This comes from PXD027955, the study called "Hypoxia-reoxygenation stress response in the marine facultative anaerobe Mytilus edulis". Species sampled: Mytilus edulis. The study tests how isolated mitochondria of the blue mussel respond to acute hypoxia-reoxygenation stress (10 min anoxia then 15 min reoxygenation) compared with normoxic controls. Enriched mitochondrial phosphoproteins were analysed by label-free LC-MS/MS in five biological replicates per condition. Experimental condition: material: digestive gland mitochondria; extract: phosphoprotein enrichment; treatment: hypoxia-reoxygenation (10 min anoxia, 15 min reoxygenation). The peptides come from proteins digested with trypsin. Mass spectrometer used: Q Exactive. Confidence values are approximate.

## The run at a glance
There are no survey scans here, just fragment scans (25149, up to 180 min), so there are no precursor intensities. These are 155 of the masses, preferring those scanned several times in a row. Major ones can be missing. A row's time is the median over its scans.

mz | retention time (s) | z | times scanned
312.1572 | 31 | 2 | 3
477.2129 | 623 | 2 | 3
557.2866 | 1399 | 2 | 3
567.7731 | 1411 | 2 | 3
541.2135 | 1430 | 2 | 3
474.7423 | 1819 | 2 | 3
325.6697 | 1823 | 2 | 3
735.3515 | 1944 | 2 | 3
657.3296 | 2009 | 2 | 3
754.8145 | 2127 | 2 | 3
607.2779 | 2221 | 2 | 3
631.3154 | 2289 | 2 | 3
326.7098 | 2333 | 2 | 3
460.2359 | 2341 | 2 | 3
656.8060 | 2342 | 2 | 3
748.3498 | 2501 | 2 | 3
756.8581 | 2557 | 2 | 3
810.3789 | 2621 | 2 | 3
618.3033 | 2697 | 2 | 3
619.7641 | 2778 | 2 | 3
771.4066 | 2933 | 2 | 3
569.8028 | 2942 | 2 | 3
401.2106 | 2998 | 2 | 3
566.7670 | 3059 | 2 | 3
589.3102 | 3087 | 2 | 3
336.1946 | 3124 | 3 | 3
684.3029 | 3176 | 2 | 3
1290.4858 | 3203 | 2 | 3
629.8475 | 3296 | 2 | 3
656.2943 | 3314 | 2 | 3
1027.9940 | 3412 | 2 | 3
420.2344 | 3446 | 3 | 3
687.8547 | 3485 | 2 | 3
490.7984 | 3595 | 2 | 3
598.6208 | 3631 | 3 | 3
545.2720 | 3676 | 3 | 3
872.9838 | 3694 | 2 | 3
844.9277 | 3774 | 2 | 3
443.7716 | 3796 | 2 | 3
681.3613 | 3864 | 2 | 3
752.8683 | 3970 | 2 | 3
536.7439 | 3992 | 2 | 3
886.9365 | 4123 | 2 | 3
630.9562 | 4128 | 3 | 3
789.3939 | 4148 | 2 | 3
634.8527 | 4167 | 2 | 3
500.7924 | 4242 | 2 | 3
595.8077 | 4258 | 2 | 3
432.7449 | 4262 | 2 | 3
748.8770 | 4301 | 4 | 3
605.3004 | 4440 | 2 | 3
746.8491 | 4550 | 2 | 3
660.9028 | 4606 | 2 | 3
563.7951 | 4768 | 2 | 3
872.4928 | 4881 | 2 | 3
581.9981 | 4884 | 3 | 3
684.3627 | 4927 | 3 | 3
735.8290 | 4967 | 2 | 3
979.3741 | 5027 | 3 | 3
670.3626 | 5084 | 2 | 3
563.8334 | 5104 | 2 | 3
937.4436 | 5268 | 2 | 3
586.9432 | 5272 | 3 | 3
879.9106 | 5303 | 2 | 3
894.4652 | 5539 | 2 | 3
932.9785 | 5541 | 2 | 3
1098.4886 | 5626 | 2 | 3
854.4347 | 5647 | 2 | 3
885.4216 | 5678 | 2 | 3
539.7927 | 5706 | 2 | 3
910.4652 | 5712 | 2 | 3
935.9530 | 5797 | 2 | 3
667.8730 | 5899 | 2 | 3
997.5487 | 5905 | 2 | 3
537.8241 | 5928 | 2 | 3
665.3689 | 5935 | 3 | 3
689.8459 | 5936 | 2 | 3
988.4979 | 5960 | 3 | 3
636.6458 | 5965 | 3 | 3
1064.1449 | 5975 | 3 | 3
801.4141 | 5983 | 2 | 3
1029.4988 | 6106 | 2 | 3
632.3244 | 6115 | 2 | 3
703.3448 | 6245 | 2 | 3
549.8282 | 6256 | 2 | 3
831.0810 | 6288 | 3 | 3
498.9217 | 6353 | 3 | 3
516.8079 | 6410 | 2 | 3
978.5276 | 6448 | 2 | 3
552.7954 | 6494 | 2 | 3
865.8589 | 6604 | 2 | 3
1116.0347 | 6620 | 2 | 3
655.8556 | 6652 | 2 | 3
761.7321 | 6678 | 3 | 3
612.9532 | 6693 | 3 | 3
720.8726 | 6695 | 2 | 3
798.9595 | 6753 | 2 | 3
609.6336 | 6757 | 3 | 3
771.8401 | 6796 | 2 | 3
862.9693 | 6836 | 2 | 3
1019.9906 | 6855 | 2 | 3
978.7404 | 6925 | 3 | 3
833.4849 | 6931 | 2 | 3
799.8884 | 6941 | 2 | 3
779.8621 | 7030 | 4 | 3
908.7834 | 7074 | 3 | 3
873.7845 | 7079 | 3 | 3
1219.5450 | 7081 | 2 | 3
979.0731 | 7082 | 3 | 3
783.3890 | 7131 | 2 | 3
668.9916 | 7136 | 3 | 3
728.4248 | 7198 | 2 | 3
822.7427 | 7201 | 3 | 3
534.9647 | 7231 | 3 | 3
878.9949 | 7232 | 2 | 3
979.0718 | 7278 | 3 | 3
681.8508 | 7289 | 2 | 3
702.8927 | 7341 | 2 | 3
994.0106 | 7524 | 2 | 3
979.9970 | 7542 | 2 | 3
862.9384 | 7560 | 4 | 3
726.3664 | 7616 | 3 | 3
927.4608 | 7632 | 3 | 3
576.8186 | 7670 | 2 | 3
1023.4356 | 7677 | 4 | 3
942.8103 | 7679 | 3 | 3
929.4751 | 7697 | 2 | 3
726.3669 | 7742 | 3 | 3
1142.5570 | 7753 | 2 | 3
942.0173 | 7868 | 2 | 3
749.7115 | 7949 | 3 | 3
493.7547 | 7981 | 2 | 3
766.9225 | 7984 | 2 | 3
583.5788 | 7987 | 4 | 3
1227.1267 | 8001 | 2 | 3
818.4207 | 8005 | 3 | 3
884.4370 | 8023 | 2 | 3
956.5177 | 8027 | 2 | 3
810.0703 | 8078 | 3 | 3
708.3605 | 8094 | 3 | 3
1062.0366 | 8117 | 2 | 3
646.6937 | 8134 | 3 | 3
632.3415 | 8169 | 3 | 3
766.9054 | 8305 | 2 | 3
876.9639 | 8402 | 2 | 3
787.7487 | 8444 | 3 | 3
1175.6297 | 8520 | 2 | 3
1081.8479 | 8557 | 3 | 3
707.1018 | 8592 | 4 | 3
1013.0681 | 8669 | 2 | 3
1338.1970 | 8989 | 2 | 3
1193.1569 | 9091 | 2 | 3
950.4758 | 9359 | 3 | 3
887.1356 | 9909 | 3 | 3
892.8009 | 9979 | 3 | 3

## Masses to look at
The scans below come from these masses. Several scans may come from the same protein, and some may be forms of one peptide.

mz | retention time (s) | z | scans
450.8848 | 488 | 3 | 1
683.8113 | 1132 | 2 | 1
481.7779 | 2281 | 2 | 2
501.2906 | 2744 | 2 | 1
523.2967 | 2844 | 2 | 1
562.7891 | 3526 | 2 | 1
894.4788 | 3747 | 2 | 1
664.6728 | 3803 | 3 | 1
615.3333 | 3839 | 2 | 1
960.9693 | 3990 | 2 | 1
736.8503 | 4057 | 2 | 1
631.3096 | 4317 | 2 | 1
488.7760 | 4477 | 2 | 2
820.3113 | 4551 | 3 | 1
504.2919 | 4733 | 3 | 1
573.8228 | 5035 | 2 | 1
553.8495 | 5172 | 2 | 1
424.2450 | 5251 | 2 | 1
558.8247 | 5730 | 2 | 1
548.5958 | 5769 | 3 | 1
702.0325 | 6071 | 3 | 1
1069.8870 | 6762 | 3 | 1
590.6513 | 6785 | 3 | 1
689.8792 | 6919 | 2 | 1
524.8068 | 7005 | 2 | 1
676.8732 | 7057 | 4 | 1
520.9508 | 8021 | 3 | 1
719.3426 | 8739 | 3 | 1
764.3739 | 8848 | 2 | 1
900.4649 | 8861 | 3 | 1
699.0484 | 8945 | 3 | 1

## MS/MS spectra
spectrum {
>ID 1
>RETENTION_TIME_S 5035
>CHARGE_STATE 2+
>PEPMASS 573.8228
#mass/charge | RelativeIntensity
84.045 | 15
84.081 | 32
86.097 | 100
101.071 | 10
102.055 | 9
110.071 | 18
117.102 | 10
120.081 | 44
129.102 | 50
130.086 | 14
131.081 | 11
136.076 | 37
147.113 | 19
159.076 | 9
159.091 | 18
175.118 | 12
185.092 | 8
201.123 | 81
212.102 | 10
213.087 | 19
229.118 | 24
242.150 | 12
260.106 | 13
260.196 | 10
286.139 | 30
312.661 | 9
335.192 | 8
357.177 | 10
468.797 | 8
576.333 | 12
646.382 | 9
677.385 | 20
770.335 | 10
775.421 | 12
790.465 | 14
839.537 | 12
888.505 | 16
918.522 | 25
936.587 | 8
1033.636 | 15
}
Proposed peptide: DLGALTLQTSK, firm
Peak assignments: 84.045: imm(Q-NH3), 84.081: imm(K-NH3), 86.097: imm(L/I), 101.071: imm(Q), 129.102: y1-H2O, 130.086: y1-NH3, 147.113: y1, 201.123: a2, 229.118: b2, 242.150: internal LQ, 286.139: b3, 335.192: y3, 357.177: b4, 576.333: y5, 677.385: y6, 790.465: y7, 918.522: y9

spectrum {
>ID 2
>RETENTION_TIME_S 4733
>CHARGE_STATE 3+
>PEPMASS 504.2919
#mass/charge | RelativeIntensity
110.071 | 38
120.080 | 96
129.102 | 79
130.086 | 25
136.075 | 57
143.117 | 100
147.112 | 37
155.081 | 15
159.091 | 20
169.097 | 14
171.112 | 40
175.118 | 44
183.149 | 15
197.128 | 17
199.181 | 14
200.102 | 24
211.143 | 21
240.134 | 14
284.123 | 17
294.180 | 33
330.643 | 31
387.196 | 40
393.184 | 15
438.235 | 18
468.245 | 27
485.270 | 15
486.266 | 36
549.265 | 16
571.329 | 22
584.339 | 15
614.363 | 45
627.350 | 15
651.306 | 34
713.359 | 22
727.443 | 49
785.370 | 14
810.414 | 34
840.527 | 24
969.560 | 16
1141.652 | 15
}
Proposed peptide: GLAQATEIIKVPDR, firm
Peak assignments: 143.117: a2, 171.112: b2, 175.118: y1, 387.196: y3, 486.266: y4, 571.329: y10++, 614.363: y5, 727.443: y6, 840.527: y7, 969.560: y8, 1141.652: y10

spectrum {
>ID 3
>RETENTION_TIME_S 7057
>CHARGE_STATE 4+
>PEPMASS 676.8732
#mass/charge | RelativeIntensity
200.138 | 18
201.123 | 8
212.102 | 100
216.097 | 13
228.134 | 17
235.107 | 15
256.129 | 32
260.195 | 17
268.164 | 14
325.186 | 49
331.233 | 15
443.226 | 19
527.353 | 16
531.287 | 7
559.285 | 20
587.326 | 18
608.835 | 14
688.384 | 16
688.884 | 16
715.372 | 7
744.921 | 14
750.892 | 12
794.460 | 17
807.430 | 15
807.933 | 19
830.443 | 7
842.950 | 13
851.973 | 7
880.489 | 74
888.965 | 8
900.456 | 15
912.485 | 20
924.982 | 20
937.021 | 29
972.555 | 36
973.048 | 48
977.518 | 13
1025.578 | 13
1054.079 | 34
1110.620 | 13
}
Proposed peptide: SSVPNIYAIGDVLHDRPELTPVAIK, firm
Peak assignments: 256.129: b3-H2O, 260.195: y2, 268.164: internal PVA, 325.186: internal PNI, 331.233: y3, 527.353: y5, 559.285: internal PNIYA, 587.326: y16+++, 688.384: y12++, 688.884: y12++ 13C, 744.921: y13++, 794.460: y14++, 851.973: y15++, 880.489: y16++, 937.021: y17++, 972.555: y18++, 973.048: y18++ 13C, 1054.079: y19++, 1110.620: y20++

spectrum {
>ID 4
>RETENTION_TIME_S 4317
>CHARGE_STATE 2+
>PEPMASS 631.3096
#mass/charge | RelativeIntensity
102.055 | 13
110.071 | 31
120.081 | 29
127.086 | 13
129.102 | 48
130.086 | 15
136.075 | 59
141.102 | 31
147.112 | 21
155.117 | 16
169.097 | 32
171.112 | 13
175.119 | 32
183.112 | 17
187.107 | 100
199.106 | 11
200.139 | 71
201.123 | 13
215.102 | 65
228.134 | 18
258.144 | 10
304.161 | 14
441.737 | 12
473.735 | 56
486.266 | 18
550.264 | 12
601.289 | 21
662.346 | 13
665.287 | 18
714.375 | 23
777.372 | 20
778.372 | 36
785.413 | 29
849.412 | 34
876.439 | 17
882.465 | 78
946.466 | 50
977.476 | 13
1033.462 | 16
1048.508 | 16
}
Proposed peptide: DVTPALDM(ox)VER, firm
Peak assignments: 102.055: imm(E), 175.119: y1, 187.107: a2, 215.102: b2, 304.161: y2, 441.737: y8-CH4SO++, 473.735: y8++, 486.266: y4-CH4SO, 550.264: y4, 601.289: y5-CH4SO, 665.287: y5, 714.375: y6-CH4SO, 778.372: y6, 785.413: y7-CH4SO, 849.412: y7, 882.465: y8-CH4SO, 946.466: y8

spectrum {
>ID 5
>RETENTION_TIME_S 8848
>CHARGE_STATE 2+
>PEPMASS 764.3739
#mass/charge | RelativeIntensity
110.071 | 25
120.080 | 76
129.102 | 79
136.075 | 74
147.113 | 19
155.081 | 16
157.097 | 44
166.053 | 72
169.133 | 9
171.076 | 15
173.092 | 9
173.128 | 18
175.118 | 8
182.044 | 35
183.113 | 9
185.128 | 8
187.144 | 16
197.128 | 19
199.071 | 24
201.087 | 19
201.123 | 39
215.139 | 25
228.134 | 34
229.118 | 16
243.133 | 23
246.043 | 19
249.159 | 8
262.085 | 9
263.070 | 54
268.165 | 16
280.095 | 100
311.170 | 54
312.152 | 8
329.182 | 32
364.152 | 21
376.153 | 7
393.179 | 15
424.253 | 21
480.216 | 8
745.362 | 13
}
Proposed peptide: GVATIAEYLESLNM(ox) with an M+1 precursor, firm
Peak assignments: 129.102: a2, 136.075: imm(Y), 155.081: internal AT-H2O, 157.097: b2, 166.053: y1, 173.092: internal AT, 173.128: internal SL-CO, 183.113: internal SL-H2O, 185.128: internal IA, 187.144: internal TI-CO, 197.128: internal TI-H2O, 201.087: internal AE, 201.123: internal SL, 215.139: internal TI, 228.134: b3, 243.133: internal LE, 262.085: y2-H2O, 263.070: y2-NH3, 280.095: y2, 311.170: b4-H2O, 329.182: b4, 364.152: internal AEY, 376.153: y3-NH3, 393.179: y3, 424.253: b5-H2O, 480.216: y4

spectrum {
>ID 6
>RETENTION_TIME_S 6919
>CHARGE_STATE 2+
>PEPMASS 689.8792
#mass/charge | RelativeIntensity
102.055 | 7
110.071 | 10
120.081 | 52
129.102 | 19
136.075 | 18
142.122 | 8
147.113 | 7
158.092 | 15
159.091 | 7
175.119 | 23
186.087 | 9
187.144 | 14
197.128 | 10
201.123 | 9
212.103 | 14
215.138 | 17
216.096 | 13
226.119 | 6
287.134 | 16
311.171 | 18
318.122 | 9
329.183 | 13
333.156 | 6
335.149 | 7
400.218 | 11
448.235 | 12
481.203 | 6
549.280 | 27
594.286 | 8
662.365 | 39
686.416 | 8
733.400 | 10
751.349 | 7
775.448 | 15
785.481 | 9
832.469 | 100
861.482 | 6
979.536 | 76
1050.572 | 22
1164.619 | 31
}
Proposed peptide: LTNAFGLLTLC(cam)R, firm
Peak assignments: 120.081: imm(F), 158.092: y1-NH3, 175.119: y1, 186.087: internal NA, 187.144: a2, 197.128: b2-H2O, 215.138: b2, 216.096: internal TN, 287.134: internal TNA, 311.171: b3-H2O, 318.122: y2-NH3, 329.183: b3, 333.156: internal NAF, 335.149: y2, 400.218: b4, 448.235: y3, 549.280: y4, 662.365: y5, 775.448: y6, 832.469: y7, 979.536: y8, 1050.572: y9, 1164.619: y10

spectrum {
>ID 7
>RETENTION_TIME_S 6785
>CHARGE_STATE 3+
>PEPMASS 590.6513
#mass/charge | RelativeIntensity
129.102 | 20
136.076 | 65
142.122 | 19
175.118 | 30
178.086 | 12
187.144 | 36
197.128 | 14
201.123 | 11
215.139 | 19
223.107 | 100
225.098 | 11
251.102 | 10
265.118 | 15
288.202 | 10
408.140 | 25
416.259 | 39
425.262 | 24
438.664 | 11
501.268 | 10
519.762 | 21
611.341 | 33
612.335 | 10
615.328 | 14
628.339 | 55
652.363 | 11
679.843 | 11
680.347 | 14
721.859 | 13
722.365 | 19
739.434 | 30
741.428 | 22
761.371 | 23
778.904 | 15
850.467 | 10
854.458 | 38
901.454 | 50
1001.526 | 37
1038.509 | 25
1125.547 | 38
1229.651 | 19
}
Proposed peptide: LTLGFLSHC(cam)LPDLQR, firm
Peak assignments: 175.118: y1, 187.144: a2, 197.128: b2-H2O, 215.139: b2, 416.259: y3, 519.762: y8++, 628.339: y5, 721.859: y12++, 722.365: y12++ 13C, 741.428: y6, 901.454: y7, 1038.509: y8, 1125.547: y9
Further peaks fit a co-eluting peptide: SYYEDLFDKWHIR, charge 3, m/z 591.29; its peaks: 251.102: b2, 288.202: y2, 425.262: y3, 611.341: y4, 739.434: y5, 854.458: y6, 1001.526: y7

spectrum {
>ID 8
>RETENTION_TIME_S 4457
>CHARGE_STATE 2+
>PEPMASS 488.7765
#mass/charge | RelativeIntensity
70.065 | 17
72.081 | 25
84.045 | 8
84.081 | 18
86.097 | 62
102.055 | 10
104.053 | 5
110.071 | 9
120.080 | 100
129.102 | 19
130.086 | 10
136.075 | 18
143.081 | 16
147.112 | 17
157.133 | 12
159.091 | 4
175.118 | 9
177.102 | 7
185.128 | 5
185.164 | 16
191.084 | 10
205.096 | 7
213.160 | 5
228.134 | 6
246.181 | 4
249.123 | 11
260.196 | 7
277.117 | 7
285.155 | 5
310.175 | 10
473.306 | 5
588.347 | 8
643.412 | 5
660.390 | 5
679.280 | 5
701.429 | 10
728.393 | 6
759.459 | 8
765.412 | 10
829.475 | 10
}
Proposed peptide: FGEGINIVK, firm
Peak assignments: 72.081: imm(V), 84.045: imm(E-H2O), 84.081: imm(K-NH3), 86.097: imm(L/I), 102.055: imm(E), 120.080: imm(F), 129.102: y1-H2O, 130.086: y1-NH3, 147.112: y1, 177.102: a2, 185.164: internal IV-CO, 205.096: b2, 213.160: internal IV, 228.134: internal IN, 246.181: y2, 285.155: internal GIN, 473.306: y4, 643.412: y6, 829.475: y8

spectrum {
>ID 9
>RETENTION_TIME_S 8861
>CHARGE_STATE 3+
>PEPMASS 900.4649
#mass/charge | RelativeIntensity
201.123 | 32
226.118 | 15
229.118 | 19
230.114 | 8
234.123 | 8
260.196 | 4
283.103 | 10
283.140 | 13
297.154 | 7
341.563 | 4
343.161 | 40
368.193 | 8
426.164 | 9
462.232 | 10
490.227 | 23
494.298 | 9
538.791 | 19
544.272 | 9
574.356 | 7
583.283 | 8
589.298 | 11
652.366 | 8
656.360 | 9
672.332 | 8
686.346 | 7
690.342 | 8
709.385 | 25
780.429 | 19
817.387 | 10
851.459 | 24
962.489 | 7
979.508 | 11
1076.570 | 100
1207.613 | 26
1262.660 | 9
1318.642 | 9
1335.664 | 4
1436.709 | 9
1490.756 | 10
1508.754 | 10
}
Proposed peptide: no peptide assigned

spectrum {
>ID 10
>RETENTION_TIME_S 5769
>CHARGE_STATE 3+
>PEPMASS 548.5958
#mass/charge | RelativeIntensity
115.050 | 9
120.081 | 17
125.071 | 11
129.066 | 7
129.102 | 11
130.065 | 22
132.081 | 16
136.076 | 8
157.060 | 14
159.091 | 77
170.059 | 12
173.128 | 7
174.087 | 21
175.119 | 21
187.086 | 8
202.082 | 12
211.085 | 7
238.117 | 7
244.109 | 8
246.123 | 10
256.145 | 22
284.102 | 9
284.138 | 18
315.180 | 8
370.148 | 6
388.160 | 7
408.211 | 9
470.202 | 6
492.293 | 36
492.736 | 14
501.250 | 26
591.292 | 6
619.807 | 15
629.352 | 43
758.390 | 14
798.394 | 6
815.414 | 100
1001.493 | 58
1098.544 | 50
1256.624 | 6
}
Proposed peptide: NSWGTPWGEHGFLR, firm
Peak assignments: 120.081: imm(F), 159.091: imm(W), 174.087: a2, 175.119: y1, 202.082: b2, 244.109: internal WG, 256.145: internal PW-CO, 284.138: internal PW, 315.180: y5++, 370.148: b3-H2O, 388.160: b3, 408.211: y7++, 470.202: internal PWGE, 492.293: y4, 492.736: y8-NH3++, 501.250: y8++, 591.292: y10-H2O++, 619.807: y11-H2O++, 629.352: y5, 758.390: y6, 798.394: y7-NH3, 815.414: y7, 1001.493: y8, 1098.544: y9, 1256.624: y11

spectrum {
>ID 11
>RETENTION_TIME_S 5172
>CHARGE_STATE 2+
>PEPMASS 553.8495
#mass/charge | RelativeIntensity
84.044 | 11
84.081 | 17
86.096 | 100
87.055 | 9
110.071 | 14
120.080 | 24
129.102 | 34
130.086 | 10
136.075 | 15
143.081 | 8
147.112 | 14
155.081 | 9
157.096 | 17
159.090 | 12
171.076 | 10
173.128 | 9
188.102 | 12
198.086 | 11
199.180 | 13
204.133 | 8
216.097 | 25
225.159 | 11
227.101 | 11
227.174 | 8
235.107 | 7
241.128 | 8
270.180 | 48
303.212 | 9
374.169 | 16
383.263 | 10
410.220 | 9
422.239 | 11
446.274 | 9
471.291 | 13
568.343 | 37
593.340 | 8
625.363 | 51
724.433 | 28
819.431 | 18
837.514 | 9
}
Proposed peptide: GVLLVGPPGIGK, firm
Peak assignments: 84.081: imm(K-NH3), 86.096: imm(L/I), 129.102: a2, 130.086: y1-NH3, 147.112: y1, 155.081: internal GP, 157.096: b2, 199.180: internal LL-CO, 204.133: y2, 227.174: internal LL, 270.180: b3, 383.263: b4, 422.239: internal PPGIG, 471.291: y5, 568.343: y6, 625.363: y7, 724.433: y8, 837.514: y9

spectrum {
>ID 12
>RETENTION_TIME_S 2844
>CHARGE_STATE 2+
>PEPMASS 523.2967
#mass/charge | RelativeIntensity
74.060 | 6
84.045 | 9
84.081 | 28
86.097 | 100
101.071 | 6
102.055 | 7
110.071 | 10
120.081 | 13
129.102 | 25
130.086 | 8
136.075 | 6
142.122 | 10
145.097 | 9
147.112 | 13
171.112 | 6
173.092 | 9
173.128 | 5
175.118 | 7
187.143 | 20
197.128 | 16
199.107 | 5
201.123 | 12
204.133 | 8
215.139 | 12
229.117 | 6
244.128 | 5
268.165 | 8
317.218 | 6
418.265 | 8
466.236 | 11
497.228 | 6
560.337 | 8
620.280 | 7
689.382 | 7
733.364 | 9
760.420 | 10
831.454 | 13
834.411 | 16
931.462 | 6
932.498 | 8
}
Proposed peptide: ITAAEAATIGK, firm
Peak assignments: 74.060: imm(T), 84.045: imm(E-H2O), 84.081: imm(K-NH3), 86.097: imm(L/I), 102.055: imm(E), 129.102: y1-H2O, 130.086: y1-NH3, 145.097: internal TA-CO, 147.112: y1, 171.112: internal IG, 173.092: internal TA, 187.143: a2, 197.128: b2-H2O, 204.133: y2, 215.139: b2, 244.128: internal TAA, 268.165: b3-H2O, 317.218: y3, 418.265: y4, 560.337: y6, 689.382: y7, 760.420: y8, 831.454: y9, 932.498: y10

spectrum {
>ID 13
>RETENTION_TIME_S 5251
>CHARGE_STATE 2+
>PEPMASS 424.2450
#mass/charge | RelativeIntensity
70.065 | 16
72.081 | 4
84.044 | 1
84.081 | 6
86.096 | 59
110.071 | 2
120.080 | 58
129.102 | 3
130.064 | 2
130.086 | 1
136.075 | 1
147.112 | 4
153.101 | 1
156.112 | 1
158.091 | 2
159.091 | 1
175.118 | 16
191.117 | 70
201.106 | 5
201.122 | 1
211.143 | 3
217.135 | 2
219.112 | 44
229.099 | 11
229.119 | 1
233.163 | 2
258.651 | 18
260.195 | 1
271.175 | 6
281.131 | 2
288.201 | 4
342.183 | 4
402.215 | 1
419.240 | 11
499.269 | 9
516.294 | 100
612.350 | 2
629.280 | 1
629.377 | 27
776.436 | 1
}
Proposed peptide: AFLPMIR, firm
Peak assignments: 70.065: imm(P), 86.096: imm(L/I), 120.080: imm(F), 158.091: y1-NH3, 175.118: y1, 191.117: a2, 201.106: internal PM-CO, 211.143: internal LP, 219.112: b2, 229.099: internal PM, 258.651: y4++, 271.175: y2-NH3, 288.201: y2, 342.183: internal LPM, 402.215: y3-NH3, 419.240: y3, 499.269: y4-NH3, 516.294: y4, 612.350: y5-NH3, 629.377: y5

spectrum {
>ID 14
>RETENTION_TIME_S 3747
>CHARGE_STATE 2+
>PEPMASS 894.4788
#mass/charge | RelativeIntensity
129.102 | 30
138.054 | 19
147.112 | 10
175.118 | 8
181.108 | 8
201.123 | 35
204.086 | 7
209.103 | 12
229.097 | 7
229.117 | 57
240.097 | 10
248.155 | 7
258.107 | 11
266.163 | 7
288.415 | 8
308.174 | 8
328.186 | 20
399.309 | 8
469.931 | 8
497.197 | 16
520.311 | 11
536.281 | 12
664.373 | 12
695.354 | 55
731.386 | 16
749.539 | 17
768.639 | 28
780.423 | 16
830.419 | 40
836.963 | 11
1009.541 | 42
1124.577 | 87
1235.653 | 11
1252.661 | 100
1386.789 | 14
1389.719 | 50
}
Proposed peptide: DIVAHKDDFARPLYK, firm
Peak assignments: 129.102: y1-H2O, 147.112: y1, 181.108: internal AH-CO, 201.123: a2, 209.103: internal AH, 229.117: b2, 328.186: b3, 520.311: y4, 536.281: b5, 664.373: b6, 780.423: y13++, 836.963: y14++, 1009.541: y8, 1124.577: y9, 1252.661: y10, 1389.719: y11

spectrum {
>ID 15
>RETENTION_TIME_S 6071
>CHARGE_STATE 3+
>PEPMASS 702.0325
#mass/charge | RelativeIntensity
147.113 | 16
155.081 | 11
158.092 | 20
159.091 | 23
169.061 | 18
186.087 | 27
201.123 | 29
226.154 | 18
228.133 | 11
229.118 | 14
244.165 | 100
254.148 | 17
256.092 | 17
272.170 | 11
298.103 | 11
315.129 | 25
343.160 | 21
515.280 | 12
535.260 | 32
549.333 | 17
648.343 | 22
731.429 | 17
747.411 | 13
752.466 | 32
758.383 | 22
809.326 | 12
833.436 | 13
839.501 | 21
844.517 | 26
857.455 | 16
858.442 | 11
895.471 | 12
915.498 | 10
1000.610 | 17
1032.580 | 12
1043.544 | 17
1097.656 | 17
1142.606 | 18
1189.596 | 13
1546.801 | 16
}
Proposed peptide: NAEPSVNHIVSVVGWGVDPK, good
Peak assignments: 147.113: y1, 158.092: a2, 159.091: imm(W), 169.061: b2-NH3, 186.087: b2, 226.154: y2-H2O, 244.165: y2, 298.103: b3-NH3, 315.129: b3, 515.280: y5, 535.260: internal PSVNH, 648.343: internal PSVNHI, 758.383: y7, 857.455: y8, 895.471: y17++, 1043.544: y10, 1142.606: y11

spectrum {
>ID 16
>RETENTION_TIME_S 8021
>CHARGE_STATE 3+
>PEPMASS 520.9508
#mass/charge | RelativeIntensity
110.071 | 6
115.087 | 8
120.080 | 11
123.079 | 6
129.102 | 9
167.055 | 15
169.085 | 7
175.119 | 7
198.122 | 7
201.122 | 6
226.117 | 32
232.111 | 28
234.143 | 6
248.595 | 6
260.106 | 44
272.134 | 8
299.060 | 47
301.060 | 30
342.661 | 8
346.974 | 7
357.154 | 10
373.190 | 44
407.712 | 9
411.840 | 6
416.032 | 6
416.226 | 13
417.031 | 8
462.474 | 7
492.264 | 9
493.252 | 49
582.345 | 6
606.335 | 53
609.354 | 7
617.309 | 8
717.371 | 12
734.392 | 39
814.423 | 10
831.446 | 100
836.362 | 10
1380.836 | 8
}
Proposed peptide: C(cam)VLFPLPQLGFNR, firm
Peak assignments: 120.080: imm(F), 175.119: y1, 198.122: internal PQ-CO, 226.117: internal PQ, 232.111: a2, 260.106: b2, 272.134: y2-NH3, 373.190: b3, 407.712: y7-NH3++, 416.226: y7++, 493.252: y4, 606.335: y5, 617.309: b5, 717.371: y6-NH3, 734.392: y6, 814.423: y7-NH3, 831.446: y7

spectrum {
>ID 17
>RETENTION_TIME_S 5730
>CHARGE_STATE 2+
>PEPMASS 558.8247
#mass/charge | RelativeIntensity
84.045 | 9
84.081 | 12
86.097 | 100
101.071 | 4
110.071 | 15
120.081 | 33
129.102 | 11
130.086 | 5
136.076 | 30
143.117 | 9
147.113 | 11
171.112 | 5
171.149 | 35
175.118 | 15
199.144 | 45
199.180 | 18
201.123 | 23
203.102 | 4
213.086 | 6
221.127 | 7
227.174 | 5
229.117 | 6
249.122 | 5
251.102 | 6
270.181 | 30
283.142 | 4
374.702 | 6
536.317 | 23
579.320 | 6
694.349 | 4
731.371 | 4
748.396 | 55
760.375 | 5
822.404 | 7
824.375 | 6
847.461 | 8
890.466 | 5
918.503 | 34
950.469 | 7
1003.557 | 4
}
Proposed peptide: VVAVPDLTFR, firm
Peak assignments: 86.097: imm(L/I), 120.081: imm(F), 143.117: internal VA-CO, 171.112: internal VA, 171.149: a2, 175.118: y1, 199.144: b2, 201.123: internal DL-CO, 213.086: internal PD, 221.127: internal TF-CO, 229.117: internal DL, 249.122: internal TF, 270.181: b3, 374.702: y6++, 536.317: y4, 731.371: y6-NH3, 748.396: y6, 847.461: y7, 918.503: y8
Further peaks fit a co-eluting peptide: ILADYFQQDFKER, charge 3, m/z 558.28; its peaks: 227.174: b2, 579.320: y4, 694.349: y5, 822.404: y6, 950.469: y7

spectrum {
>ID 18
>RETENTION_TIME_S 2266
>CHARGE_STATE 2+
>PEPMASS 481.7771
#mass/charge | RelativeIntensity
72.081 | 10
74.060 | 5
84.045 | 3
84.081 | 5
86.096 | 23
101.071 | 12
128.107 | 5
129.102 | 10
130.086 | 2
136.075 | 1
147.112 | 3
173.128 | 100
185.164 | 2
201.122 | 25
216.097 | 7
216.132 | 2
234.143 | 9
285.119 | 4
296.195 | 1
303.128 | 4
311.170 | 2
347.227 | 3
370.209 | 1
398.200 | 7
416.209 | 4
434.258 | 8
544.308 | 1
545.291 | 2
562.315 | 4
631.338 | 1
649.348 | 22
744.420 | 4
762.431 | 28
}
Proposed peptide: none found

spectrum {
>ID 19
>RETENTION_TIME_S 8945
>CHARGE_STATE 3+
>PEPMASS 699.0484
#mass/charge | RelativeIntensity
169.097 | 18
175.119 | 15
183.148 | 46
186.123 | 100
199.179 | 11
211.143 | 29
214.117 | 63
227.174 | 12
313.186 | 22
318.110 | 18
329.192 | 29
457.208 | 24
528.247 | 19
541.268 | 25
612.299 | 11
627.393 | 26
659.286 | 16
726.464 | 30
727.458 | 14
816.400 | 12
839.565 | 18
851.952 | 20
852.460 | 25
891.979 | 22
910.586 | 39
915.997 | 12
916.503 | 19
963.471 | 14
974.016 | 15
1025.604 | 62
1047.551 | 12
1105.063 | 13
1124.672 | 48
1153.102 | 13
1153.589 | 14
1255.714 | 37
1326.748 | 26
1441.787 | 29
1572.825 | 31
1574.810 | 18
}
Proposed peptide: NVVPIMDAMVDALVNIRPK, firm
Peak assignments: 183.148: internal PI-CO, 186.123: a2, 211.143: internal PI, 214.117: b2, 313.186: b3, 318.110: internal MDA, 457.208: internal PIMD, 528.247: internal PIMDA, 627.393: y5, 659.286: internal PIMDAM, 726.464: y6, 891.979: y16++, 910.586: y8, 1025.604: y9, 1124.672: y10, 1255.714: y11, 1326.748: y12, 1441.787: y13, 1572.825: y14

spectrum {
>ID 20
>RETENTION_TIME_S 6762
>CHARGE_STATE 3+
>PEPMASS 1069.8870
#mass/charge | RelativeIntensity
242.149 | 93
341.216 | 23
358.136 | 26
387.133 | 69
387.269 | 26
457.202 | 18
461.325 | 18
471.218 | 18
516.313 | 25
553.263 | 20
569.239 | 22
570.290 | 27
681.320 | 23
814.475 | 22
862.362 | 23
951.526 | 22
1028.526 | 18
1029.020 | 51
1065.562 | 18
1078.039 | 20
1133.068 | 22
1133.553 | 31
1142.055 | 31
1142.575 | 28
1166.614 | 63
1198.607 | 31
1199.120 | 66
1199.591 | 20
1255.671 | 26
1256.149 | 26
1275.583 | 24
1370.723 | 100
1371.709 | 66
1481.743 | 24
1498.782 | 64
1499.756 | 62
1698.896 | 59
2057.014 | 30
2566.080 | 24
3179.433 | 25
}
Proposed peptide: IQVNDQIIQ(deam)VDNQSLQGFTNHQAVEVLR, speculative; else IQVNDQIIQVDN(deam)QSLQGFTNHQAVEVLR, speculative; else IQVNDQIIQVDNQ(deam)SLQGFTNHQAVEVLR, speculative
Peak assignments, taking the likeliest candidate: 242.149: b2, 341.216: b3, 358.136: internal NDQ, 387.269: y3, 457.202: internal QVND, 471.218: internal NDQI, 516.313: y4, 553.263: b5-NH3, 570.290: b5, 681.320: b6-NH3, 814.475: y7, 951.526: y8, 1028.526: y18++, 1065.562: y9, 1078.039: y19++, 1133.553: y20-H2O++, 1142.575: y20++, 1166.614: y10, 1199.120: y21++, 1255.671: y22++, 1370.723: y12, 1481.743: y13-NH3, 1498.782: y13, 1698.896: y15

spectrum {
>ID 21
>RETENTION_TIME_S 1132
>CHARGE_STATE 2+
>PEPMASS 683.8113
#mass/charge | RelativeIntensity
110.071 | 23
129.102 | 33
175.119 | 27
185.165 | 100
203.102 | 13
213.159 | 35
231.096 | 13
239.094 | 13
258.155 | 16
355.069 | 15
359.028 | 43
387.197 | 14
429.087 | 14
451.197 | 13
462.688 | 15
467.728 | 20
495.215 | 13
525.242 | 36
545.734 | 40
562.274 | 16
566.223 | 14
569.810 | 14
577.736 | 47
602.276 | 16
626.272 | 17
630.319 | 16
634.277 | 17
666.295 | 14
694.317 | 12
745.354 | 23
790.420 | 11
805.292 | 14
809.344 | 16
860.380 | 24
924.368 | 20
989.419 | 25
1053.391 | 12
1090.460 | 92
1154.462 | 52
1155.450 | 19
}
Proposed peptide: VITEDDKDEM(ox)R, firm
Peak assignments: 175.119: y1, 185.165: a2, 213.159: b2, 258.155: y2-CH4SO, 387.197: y3-CH4SO, 451.197: y3, 462.688: y7++, 545.734: y9-CH4SO++, 566.223: y4, 577.736: y9++, 602.276: y10-CH4SO++, 630.319: y5-CH4SO, 634.277: y10++, 694.317: y5, 809.344: y6, 924.368: y7, 989.419: y8-CH4SO, 1090.460: y9-CH4SO, 1154.462: y9

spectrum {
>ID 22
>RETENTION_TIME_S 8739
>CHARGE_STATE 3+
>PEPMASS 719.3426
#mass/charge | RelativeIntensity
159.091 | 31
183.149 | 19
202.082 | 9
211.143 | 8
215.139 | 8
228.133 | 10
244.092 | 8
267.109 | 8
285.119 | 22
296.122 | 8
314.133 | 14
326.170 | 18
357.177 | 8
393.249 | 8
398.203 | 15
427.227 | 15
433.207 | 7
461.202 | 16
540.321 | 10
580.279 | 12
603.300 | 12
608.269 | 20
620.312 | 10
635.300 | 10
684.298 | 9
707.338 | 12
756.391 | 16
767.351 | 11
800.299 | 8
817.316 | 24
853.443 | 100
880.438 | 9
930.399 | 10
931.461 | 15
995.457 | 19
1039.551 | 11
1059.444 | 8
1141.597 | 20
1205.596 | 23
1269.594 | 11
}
Proposed peptide: LNEEESDIWSVPSEFFVK with an M+1 precursor, firm
Peak assignments: 159.091: imm(W), 228.133: b2, 244.092: internal NE, 296.122: internal PSE-H2O, 314.133: internal PSE, 357.177: b3, 393.249: y3, 427.227: y7++, 461.202: internal PSEF, 540.321: y4, 608.269: internal PSEFF, 707.338: internal PSEFFV, 756.391: y6, 800.299: b7-NH3, 817.316: b7, 853.443: y7, 930.399: b8, 1039.551: y9

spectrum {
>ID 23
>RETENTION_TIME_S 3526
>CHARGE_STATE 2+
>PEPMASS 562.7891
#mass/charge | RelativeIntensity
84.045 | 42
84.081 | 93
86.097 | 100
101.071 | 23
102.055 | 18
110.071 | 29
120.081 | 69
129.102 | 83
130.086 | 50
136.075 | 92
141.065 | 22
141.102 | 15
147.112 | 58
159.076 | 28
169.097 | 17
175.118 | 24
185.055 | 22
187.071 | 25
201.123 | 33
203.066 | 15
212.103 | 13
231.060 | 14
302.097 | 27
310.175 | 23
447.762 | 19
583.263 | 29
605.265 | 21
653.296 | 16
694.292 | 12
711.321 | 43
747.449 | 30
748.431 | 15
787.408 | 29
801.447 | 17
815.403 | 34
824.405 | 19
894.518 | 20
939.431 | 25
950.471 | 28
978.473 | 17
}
Proposed peptide: DDFARPLYK, firm
Peak assignments: 84.081: imm(K-NH3), 86.097: imm(L/I), 120.081: imm(F), 129.102: y1-H2O, 130.086: y1-NH3, 136.075: imm(Y), 147.112: y1, 203.066: a2, 231.060: b2, 310.175: y2, 447.762: y7++, 605.265: b5, 747.449: y6, 787.408: a7, 815.403: b7, 894.518: y7, 950.471: a8, 978.473: b8

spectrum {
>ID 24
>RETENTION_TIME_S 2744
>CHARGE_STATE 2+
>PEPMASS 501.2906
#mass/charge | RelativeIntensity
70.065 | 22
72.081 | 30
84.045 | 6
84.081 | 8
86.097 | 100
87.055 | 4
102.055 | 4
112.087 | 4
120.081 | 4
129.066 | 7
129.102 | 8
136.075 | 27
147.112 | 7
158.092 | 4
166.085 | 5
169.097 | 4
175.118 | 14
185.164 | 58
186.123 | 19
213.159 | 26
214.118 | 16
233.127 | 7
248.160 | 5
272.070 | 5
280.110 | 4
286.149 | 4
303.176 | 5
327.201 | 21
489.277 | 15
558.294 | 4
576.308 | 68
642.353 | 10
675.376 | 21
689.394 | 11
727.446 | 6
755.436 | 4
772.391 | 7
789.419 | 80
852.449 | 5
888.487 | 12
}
Proposed peptide: IVNVSSVAGR, firm
Peak assignments: 72.081: imm(V), 86.097: imm(L/I), 87.055: imm(N), 112.087: imm(R-NH3), 129.066: internal AG, 158.092: y1-NH3, 175.118: y1, 185.164: a2, 186.123: internal VN-CO, 213.159: b2, 214.118: internal VN, 286.149: y3-NH3, 303.176: y3, 327.201: b3, 489.277: y5, 558.294: y6-H2O, 576.308: y6, 675.376: y7, 772.391: y8-NH3, 789.419: y8, 888.487: y9

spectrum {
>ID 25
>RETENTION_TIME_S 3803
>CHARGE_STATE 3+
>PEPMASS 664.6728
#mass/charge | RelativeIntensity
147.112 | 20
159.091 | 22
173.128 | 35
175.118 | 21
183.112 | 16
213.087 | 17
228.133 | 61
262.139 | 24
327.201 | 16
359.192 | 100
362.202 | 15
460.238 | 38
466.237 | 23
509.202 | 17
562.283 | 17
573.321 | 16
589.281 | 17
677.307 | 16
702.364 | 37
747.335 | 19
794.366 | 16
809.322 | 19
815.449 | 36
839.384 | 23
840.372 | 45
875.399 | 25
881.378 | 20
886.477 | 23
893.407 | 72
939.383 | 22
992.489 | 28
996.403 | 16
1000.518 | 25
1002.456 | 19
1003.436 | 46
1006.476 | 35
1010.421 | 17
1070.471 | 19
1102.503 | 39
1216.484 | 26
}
Proposed peptide: TVQHPDSQVNALEITPDK, firm
Peak assignments: 147.112: y1, 173.128: a2, 183.112: b2-H2O, 213.087: internal PD, 228.133: internal VQ, 262.139: y2, 359.192: y3, 460.238: y4, 466.237: b4, 573.321: y5, 589.281: b11++, 702.364: y6, 747.335: b7-H2O, 815.449: y7, 875.399: b8-H2O, 886.477: y8, 893.407: b8, 1000.518: y9

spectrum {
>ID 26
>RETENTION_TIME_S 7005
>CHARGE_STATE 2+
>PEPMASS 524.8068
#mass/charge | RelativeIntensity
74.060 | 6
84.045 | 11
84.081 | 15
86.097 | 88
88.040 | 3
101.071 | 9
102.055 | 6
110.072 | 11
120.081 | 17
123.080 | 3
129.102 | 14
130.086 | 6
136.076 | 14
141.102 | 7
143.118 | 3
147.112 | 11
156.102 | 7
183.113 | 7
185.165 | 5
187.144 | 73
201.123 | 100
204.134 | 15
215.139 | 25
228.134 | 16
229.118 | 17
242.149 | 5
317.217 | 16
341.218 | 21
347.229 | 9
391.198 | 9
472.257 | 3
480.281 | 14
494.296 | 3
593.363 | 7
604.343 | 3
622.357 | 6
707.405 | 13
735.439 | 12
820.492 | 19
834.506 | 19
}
Proposed peptide: DILNLYLGK, firm
Peak assignments: 84.081: imm(K-NH3), 86.097: imm(L/I), 88.040: a1, 129.102: y1-H2O, 130.086: y1-NH3, 136.076: imm(Y), 147.112: y1, 201.123: a2, 204.134: y2, 228.134: internal LN, 229.118: b2, 317.217: y3, 341.218: internal ILN, 391.198: internal NLY, 480.281: y4, 593.363: y5, 707.405: y6, 820.492: y7
Further peaks fit a co-eluting peptide: TLVIQFTVK, charge 2, m/z 524.82; its peaks: 215.139: b2, 347.229: y3, 494.296: y4, 622.357: y5, 735.439: y6, 834.506: y7

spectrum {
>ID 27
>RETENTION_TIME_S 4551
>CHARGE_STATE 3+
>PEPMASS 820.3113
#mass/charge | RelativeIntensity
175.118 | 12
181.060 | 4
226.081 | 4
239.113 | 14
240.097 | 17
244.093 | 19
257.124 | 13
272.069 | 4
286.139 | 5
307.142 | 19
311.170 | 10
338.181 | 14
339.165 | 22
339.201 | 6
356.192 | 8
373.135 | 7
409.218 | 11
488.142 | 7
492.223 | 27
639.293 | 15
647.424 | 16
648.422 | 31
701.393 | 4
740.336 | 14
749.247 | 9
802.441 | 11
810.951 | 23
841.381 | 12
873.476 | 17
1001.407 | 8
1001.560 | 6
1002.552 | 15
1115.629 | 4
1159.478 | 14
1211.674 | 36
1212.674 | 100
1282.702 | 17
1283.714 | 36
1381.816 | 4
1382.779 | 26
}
Proposed peptide: DQEC(cam)DTFNQC(cam)GTC(cam)TTFGQC(cam)K with an M+2 precursor, fair; else DQEC(cam)DTFN(deam)QC(cam)GTC(cam)TTFGQC(cam)K with an M+1 precursor, speculative
Peak assignments, taking the likeliest candidate: 226.081: b2-H2O, 244.093: b2, 307.142: y2, 373.135: b3, 492.223: y4, 639.293: y5, 740.336: y6, 749.247: b6, 841.381: y7, 1001.407: y8, 1159.478: y10

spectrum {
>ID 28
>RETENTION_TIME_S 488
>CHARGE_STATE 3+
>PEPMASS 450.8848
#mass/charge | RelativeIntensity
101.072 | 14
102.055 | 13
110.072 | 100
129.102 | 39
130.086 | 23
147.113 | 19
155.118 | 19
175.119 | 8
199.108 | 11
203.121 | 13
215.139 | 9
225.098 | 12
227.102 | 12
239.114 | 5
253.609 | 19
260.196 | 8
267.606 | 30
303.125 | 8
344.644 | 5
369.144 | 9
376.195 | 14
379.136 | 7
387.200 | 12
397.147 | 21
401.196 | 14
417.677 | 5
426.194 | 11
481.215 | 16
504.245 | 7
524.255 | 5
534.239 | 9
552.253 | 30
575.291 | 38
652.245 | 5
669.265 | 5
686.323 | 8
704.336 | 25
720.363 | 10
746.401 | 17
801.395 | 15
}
Proposed peptide: HSGDHATQQELK, firm
Peak assignments: 101.072: imm(Q), 102.055: imm(E), 110.072: imm(H), 129.102: y1-H2O, 130.086: y1-NH3, 147.113: y1, 225.098: b2, 260.196: y2, 267.606: b5++, 303.125: b6++, 344.644: b7-H2O++, 379.136: b4-H2O, 397.147: b4, 417.677: b8++, 746.401: y6

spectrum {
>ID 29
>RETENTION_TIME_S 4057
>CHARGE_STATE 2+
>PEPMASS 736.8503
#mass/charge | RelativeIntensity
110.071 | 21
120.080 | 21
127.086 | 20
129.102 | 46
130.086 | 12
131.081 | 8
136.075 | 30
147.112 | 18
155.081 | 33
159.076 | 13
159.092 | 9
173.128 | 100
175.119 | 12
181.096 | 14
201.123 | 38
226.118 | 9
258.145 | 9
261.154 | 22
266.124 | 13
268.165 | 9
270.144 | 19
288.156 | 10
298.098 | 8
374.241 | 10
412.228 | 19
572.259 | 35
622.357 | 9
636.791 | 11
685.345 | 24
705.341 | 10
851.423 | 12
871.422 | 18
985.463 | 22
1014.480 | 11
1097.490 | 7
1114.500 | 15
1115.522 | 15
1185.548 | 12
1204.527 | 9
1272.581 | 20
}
Proposed peptide: SLSAENWLC(cam)HQK, firm
Peak assignments: 110.071: imm(H), 129.102: y1-H2O, 130.086: y1-NH3, 131.081: internal SA-CO, 147.112: y1, 159.076: internal SA, 159.092: imm(W), 173.128: a2, 201.123: b2, 258.145: y2-NH3, 266.124: internal HQ, 270.144: b3-H2O, 288.156: b3, 298.098: internal C(cam)H, 412.228: y3, 572.259: y4, 636.791: y10++, 685.345: y5, 871.422: y6, 985.463: y7, 1097.490: y8-NH3, 1114.500: y8, 1185.548: y9, 1272.581: y10

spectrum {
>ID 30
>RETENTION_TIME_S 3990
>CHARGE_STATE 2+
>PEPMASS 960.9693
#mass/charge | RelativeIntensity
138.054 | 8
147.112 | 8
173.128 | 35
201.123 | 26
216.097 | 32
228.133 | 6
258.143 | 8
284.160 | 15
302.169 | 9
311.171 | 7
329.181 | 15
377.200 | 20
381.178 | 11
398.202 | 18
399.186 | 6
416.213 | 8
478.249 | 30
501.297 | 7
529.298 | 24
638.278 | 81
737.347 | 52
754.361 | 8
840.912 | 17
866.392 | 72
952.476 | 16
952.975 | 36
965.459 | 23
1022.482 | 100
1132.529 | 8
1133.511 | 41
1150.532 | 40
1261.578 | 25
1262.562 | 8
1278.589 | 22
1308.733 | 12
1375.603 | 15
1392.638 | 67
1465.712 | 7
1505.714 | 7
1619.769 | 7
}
Proposed peptide: SLTNLNQQGVEVC(cam)TTEK, firm
Peak assignments: 147.112: y1, 173.128: a2, 201.123: b2, 216.097: internal TN, 228.133: internal NL, 258.143: y2-H2O, 284.160: b3-H2O, 302.169: b3, 311.171: internal LTN-H2O, 329.181: internal LTN, 377.200: y3, 398.202: b4-H2O, 399.186: b4-NH3, 416.213: b4, 478.249: y4, 501.297: a5, 529.298: b5, 638.278: y5, 737.347: y6, 754.361: b7-NH3, 866.392: y7, 965.459: y8, 1022.482: y9, 1132.529: y10-H2O, 1133.511: y10-NH3, 1150.532: y10, 1261.578: y11-NH3, 1278.589: y11, 1375.603: y12-NH3, 1392.638: y12, 1505.714: y13, 1619.769: y14

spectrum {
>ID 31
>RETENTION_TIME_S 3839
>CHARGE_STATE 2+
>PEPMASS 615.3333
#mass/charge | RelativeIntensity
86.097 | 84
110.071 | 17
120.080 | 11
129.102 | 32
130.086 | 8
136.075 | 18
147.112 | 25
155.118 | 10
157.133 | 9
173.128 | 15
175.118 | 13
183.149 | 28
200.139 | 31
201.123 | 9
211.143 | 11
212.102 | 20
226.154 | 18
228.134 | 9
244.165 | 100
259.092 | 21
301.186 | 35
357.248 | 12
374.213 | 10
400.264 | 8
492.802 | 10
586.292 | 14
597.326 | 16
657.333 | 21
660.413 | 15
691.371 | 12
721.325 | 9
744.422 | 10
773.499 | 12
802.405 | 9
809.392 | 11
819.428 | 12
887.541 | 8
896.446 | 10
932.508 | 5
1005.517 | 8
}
Proposed peptide: EDPNLFIRPK with an M+1 precursor, good
Peak assignments: 86.097: imm(L/I), 120.080: imm(F), 129.102: y1-H2O, 130.086: y1-NH3, 147.112: y1, 226.154: y2-H2O, 244.165: y2, 400.264: y3, 492.802: y8++, 660.413: y5, 773.499: y6, 887.541: y7

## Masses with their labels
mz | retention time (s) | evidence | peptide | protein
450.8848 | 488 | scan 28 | HSGDHATQQELK | YME1 (A0A8S3PPS5)
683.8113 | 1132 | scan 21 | VITEDDKDEM(ox)R | Major facilitator superfamily (MFS) profile domain-containing protein (A0A8S3QGH7)
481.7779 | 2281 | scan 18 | not assigned | -
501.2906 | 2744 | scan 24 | IVNVSSVAGR | E1.1.1.30 (A0A8S3VJH1)
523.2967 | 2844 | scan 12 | ITAAEAATIGK | Profilin (A0A8S3R2W4)
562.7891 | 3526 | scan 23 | DDFARPLYK | Major facilitator superfamily (MFS) profile domain-containing protein (A0A8S3QGH7)
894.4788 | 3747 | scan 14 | DIVAHKDDFARPLYK | Major facilitator superfamily (MFS) profile domain-containing protein (A0A8S3QGH7)
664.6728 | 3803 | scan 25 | TVQHPDSQVNALEITPDK | cathepsin X (A0A8S3SN28)
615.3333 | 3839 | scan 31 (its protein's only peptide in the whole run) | EDPNLFIRPK with an M+1 precursor | Integrin alpha-2 domain-containing protein (A0A8S3T9D7) (rests on one peptide)
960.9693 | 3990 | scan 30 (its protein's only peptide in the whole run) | SLTNLNQQGVEVC(cam)TTEK | Integrin alpha-2 domain-containing protein (A0A8S3T9D7) (rests on one peptide)
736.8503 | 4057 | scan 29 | SLSAENWLC(cam)HQK | Protein farnesyltransferase subunit beta (A0A8S3U3K2)
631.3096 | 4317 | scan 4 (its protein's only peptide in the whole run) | DVTPALDM(ox)VER | NPTN (A0A8S3QEV1) (rests on one peptide)
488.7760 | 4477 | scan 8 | FGEGINIVK | cathepsin X (A0A8S3SN28)
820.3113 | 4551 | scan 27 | DQEC(cam)DTFNQC(cam)GTC(cam)TTFGQC(cam)K with an M+2 precursor (uncertain) | cathepsin X (A0A8S3SN28)
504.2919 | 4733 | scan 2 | GLAQATEIIKVPDR | Probable D-lactate dehydrogenase, mitochondrial (A0A8S3T945)
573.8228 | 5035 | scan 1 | DLGALTLQTSK | Profilin (A0A8S3R2W4)
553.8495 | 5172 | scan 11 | GVLLVGPPGIGK | YME1 (A0A8S3PPS5)
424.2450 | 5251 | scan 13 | AFLPMIR | E1.1.1.30 (A0A8S3VJH1)
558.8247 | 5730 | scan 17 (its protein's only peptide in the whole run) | VVAVPDLTFR | Uncharacterized protein (A0A8S3SPL6) (rests on one peptide)
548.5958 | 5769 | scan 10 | NSWGTPWGEHGFLR | cathepsin X (A0A8S3SN28)
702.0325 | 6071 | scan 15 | NAEPSVNHIVSVVGWGVDPK | cathepsin X (A0A8S3SN28)
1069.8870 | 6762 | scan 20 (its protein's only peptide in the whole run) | IQVNDQIIQ(deam)VDNQSLQGFTNHQAVEVLR (site uncertain) | MPDZ (A0A8S3QUQ3) (rests on one peptide)
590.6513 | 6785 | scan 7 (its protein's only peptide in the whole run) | LTLGFLSHC(cam)LPDLQR | BLOC1S6 (A0A8S3U400) (rests on one peptide)
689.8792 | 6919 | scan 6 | LTNAFGLLTLC(cam)R | Major facilitator superfamily (MFS) profile domain-containing protein (A0A8S3QGH7)
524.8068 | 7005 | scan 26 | DILNLYLGK | YME1 (A0A8S3PPS5)
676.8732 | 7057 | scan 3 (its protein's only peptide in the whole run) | SSVPNIYAIGDVLHDRPELTPVAIK | TXNRD (A0A8S3PLQ7) (rests on one peptide)
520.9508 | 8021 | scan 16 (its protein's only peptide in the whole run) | C(cam)VLFPLPQLGFNR | Protein YIPF (A0A8S3SAN2) (rests on one peptide)
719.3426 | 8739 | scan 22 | LNEEESDIWSVPSEFFVK with an M+1 precursor | Major facilitator superfamily (MFS) profile domain-containing protein (A0A8S3QGH7)
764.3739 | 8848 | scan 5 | GVATIAEYLESLNM(ox) with an M+1 precursor | Profilin (A0A8S3R2W4)
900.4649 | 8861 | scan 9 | not assigned | -
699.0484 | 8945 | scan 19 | NVVPIMDAMVDALVNIRPK | E1.1.1.30 (A0A8S3VJH1)

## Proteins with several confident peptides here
- Scans 1, 5 and 12: 3 peptides of Profilin (MEDL_16690, A0A8S3R2W4). These scans cover residues 190-200, 239-249 and 269-282 of its 282 residues.
- Scans 6, 14, 21, 22 and 23: 5 peptides of Major facilitator superfamily (MFS) profile domain-containing protein (MEDL_10382, A0A8S3QGH7). These scans cover residues 107-117, 158-175, 285-299 and 492-503 of its 576 residues.
- Scans 8, 10, 15, 25 and 27: 5 peptides of cathepsin X (MEDL_31934, A0A8S3SN28). These scans cover residues 35-52, 171-179, 292-311, 365-384 and 394-407 of its 440 residues.
- Scans 11, 26 and 28: 3 peptides of YME1 (MEDL_1413, A0A8S3PPS5). These scans cover residues 203-214, 326-337 and 466-474 of its 739 residues.
- Scans 13, 19 and 24: 3 peptides of E1.1.1.30 (MEDL_68678, A0A8S3VJH1). These scans cover residues 175-181, 187-196 and 299-317 of its 366 residues.
- Scans 30 and 31: 2 peptides of Integrin alpha-2 domain-containing protein (MEDL_40391, A0A8S3T9D7). These scans cover residues 556-572 and 897-906 of its 1104 residues.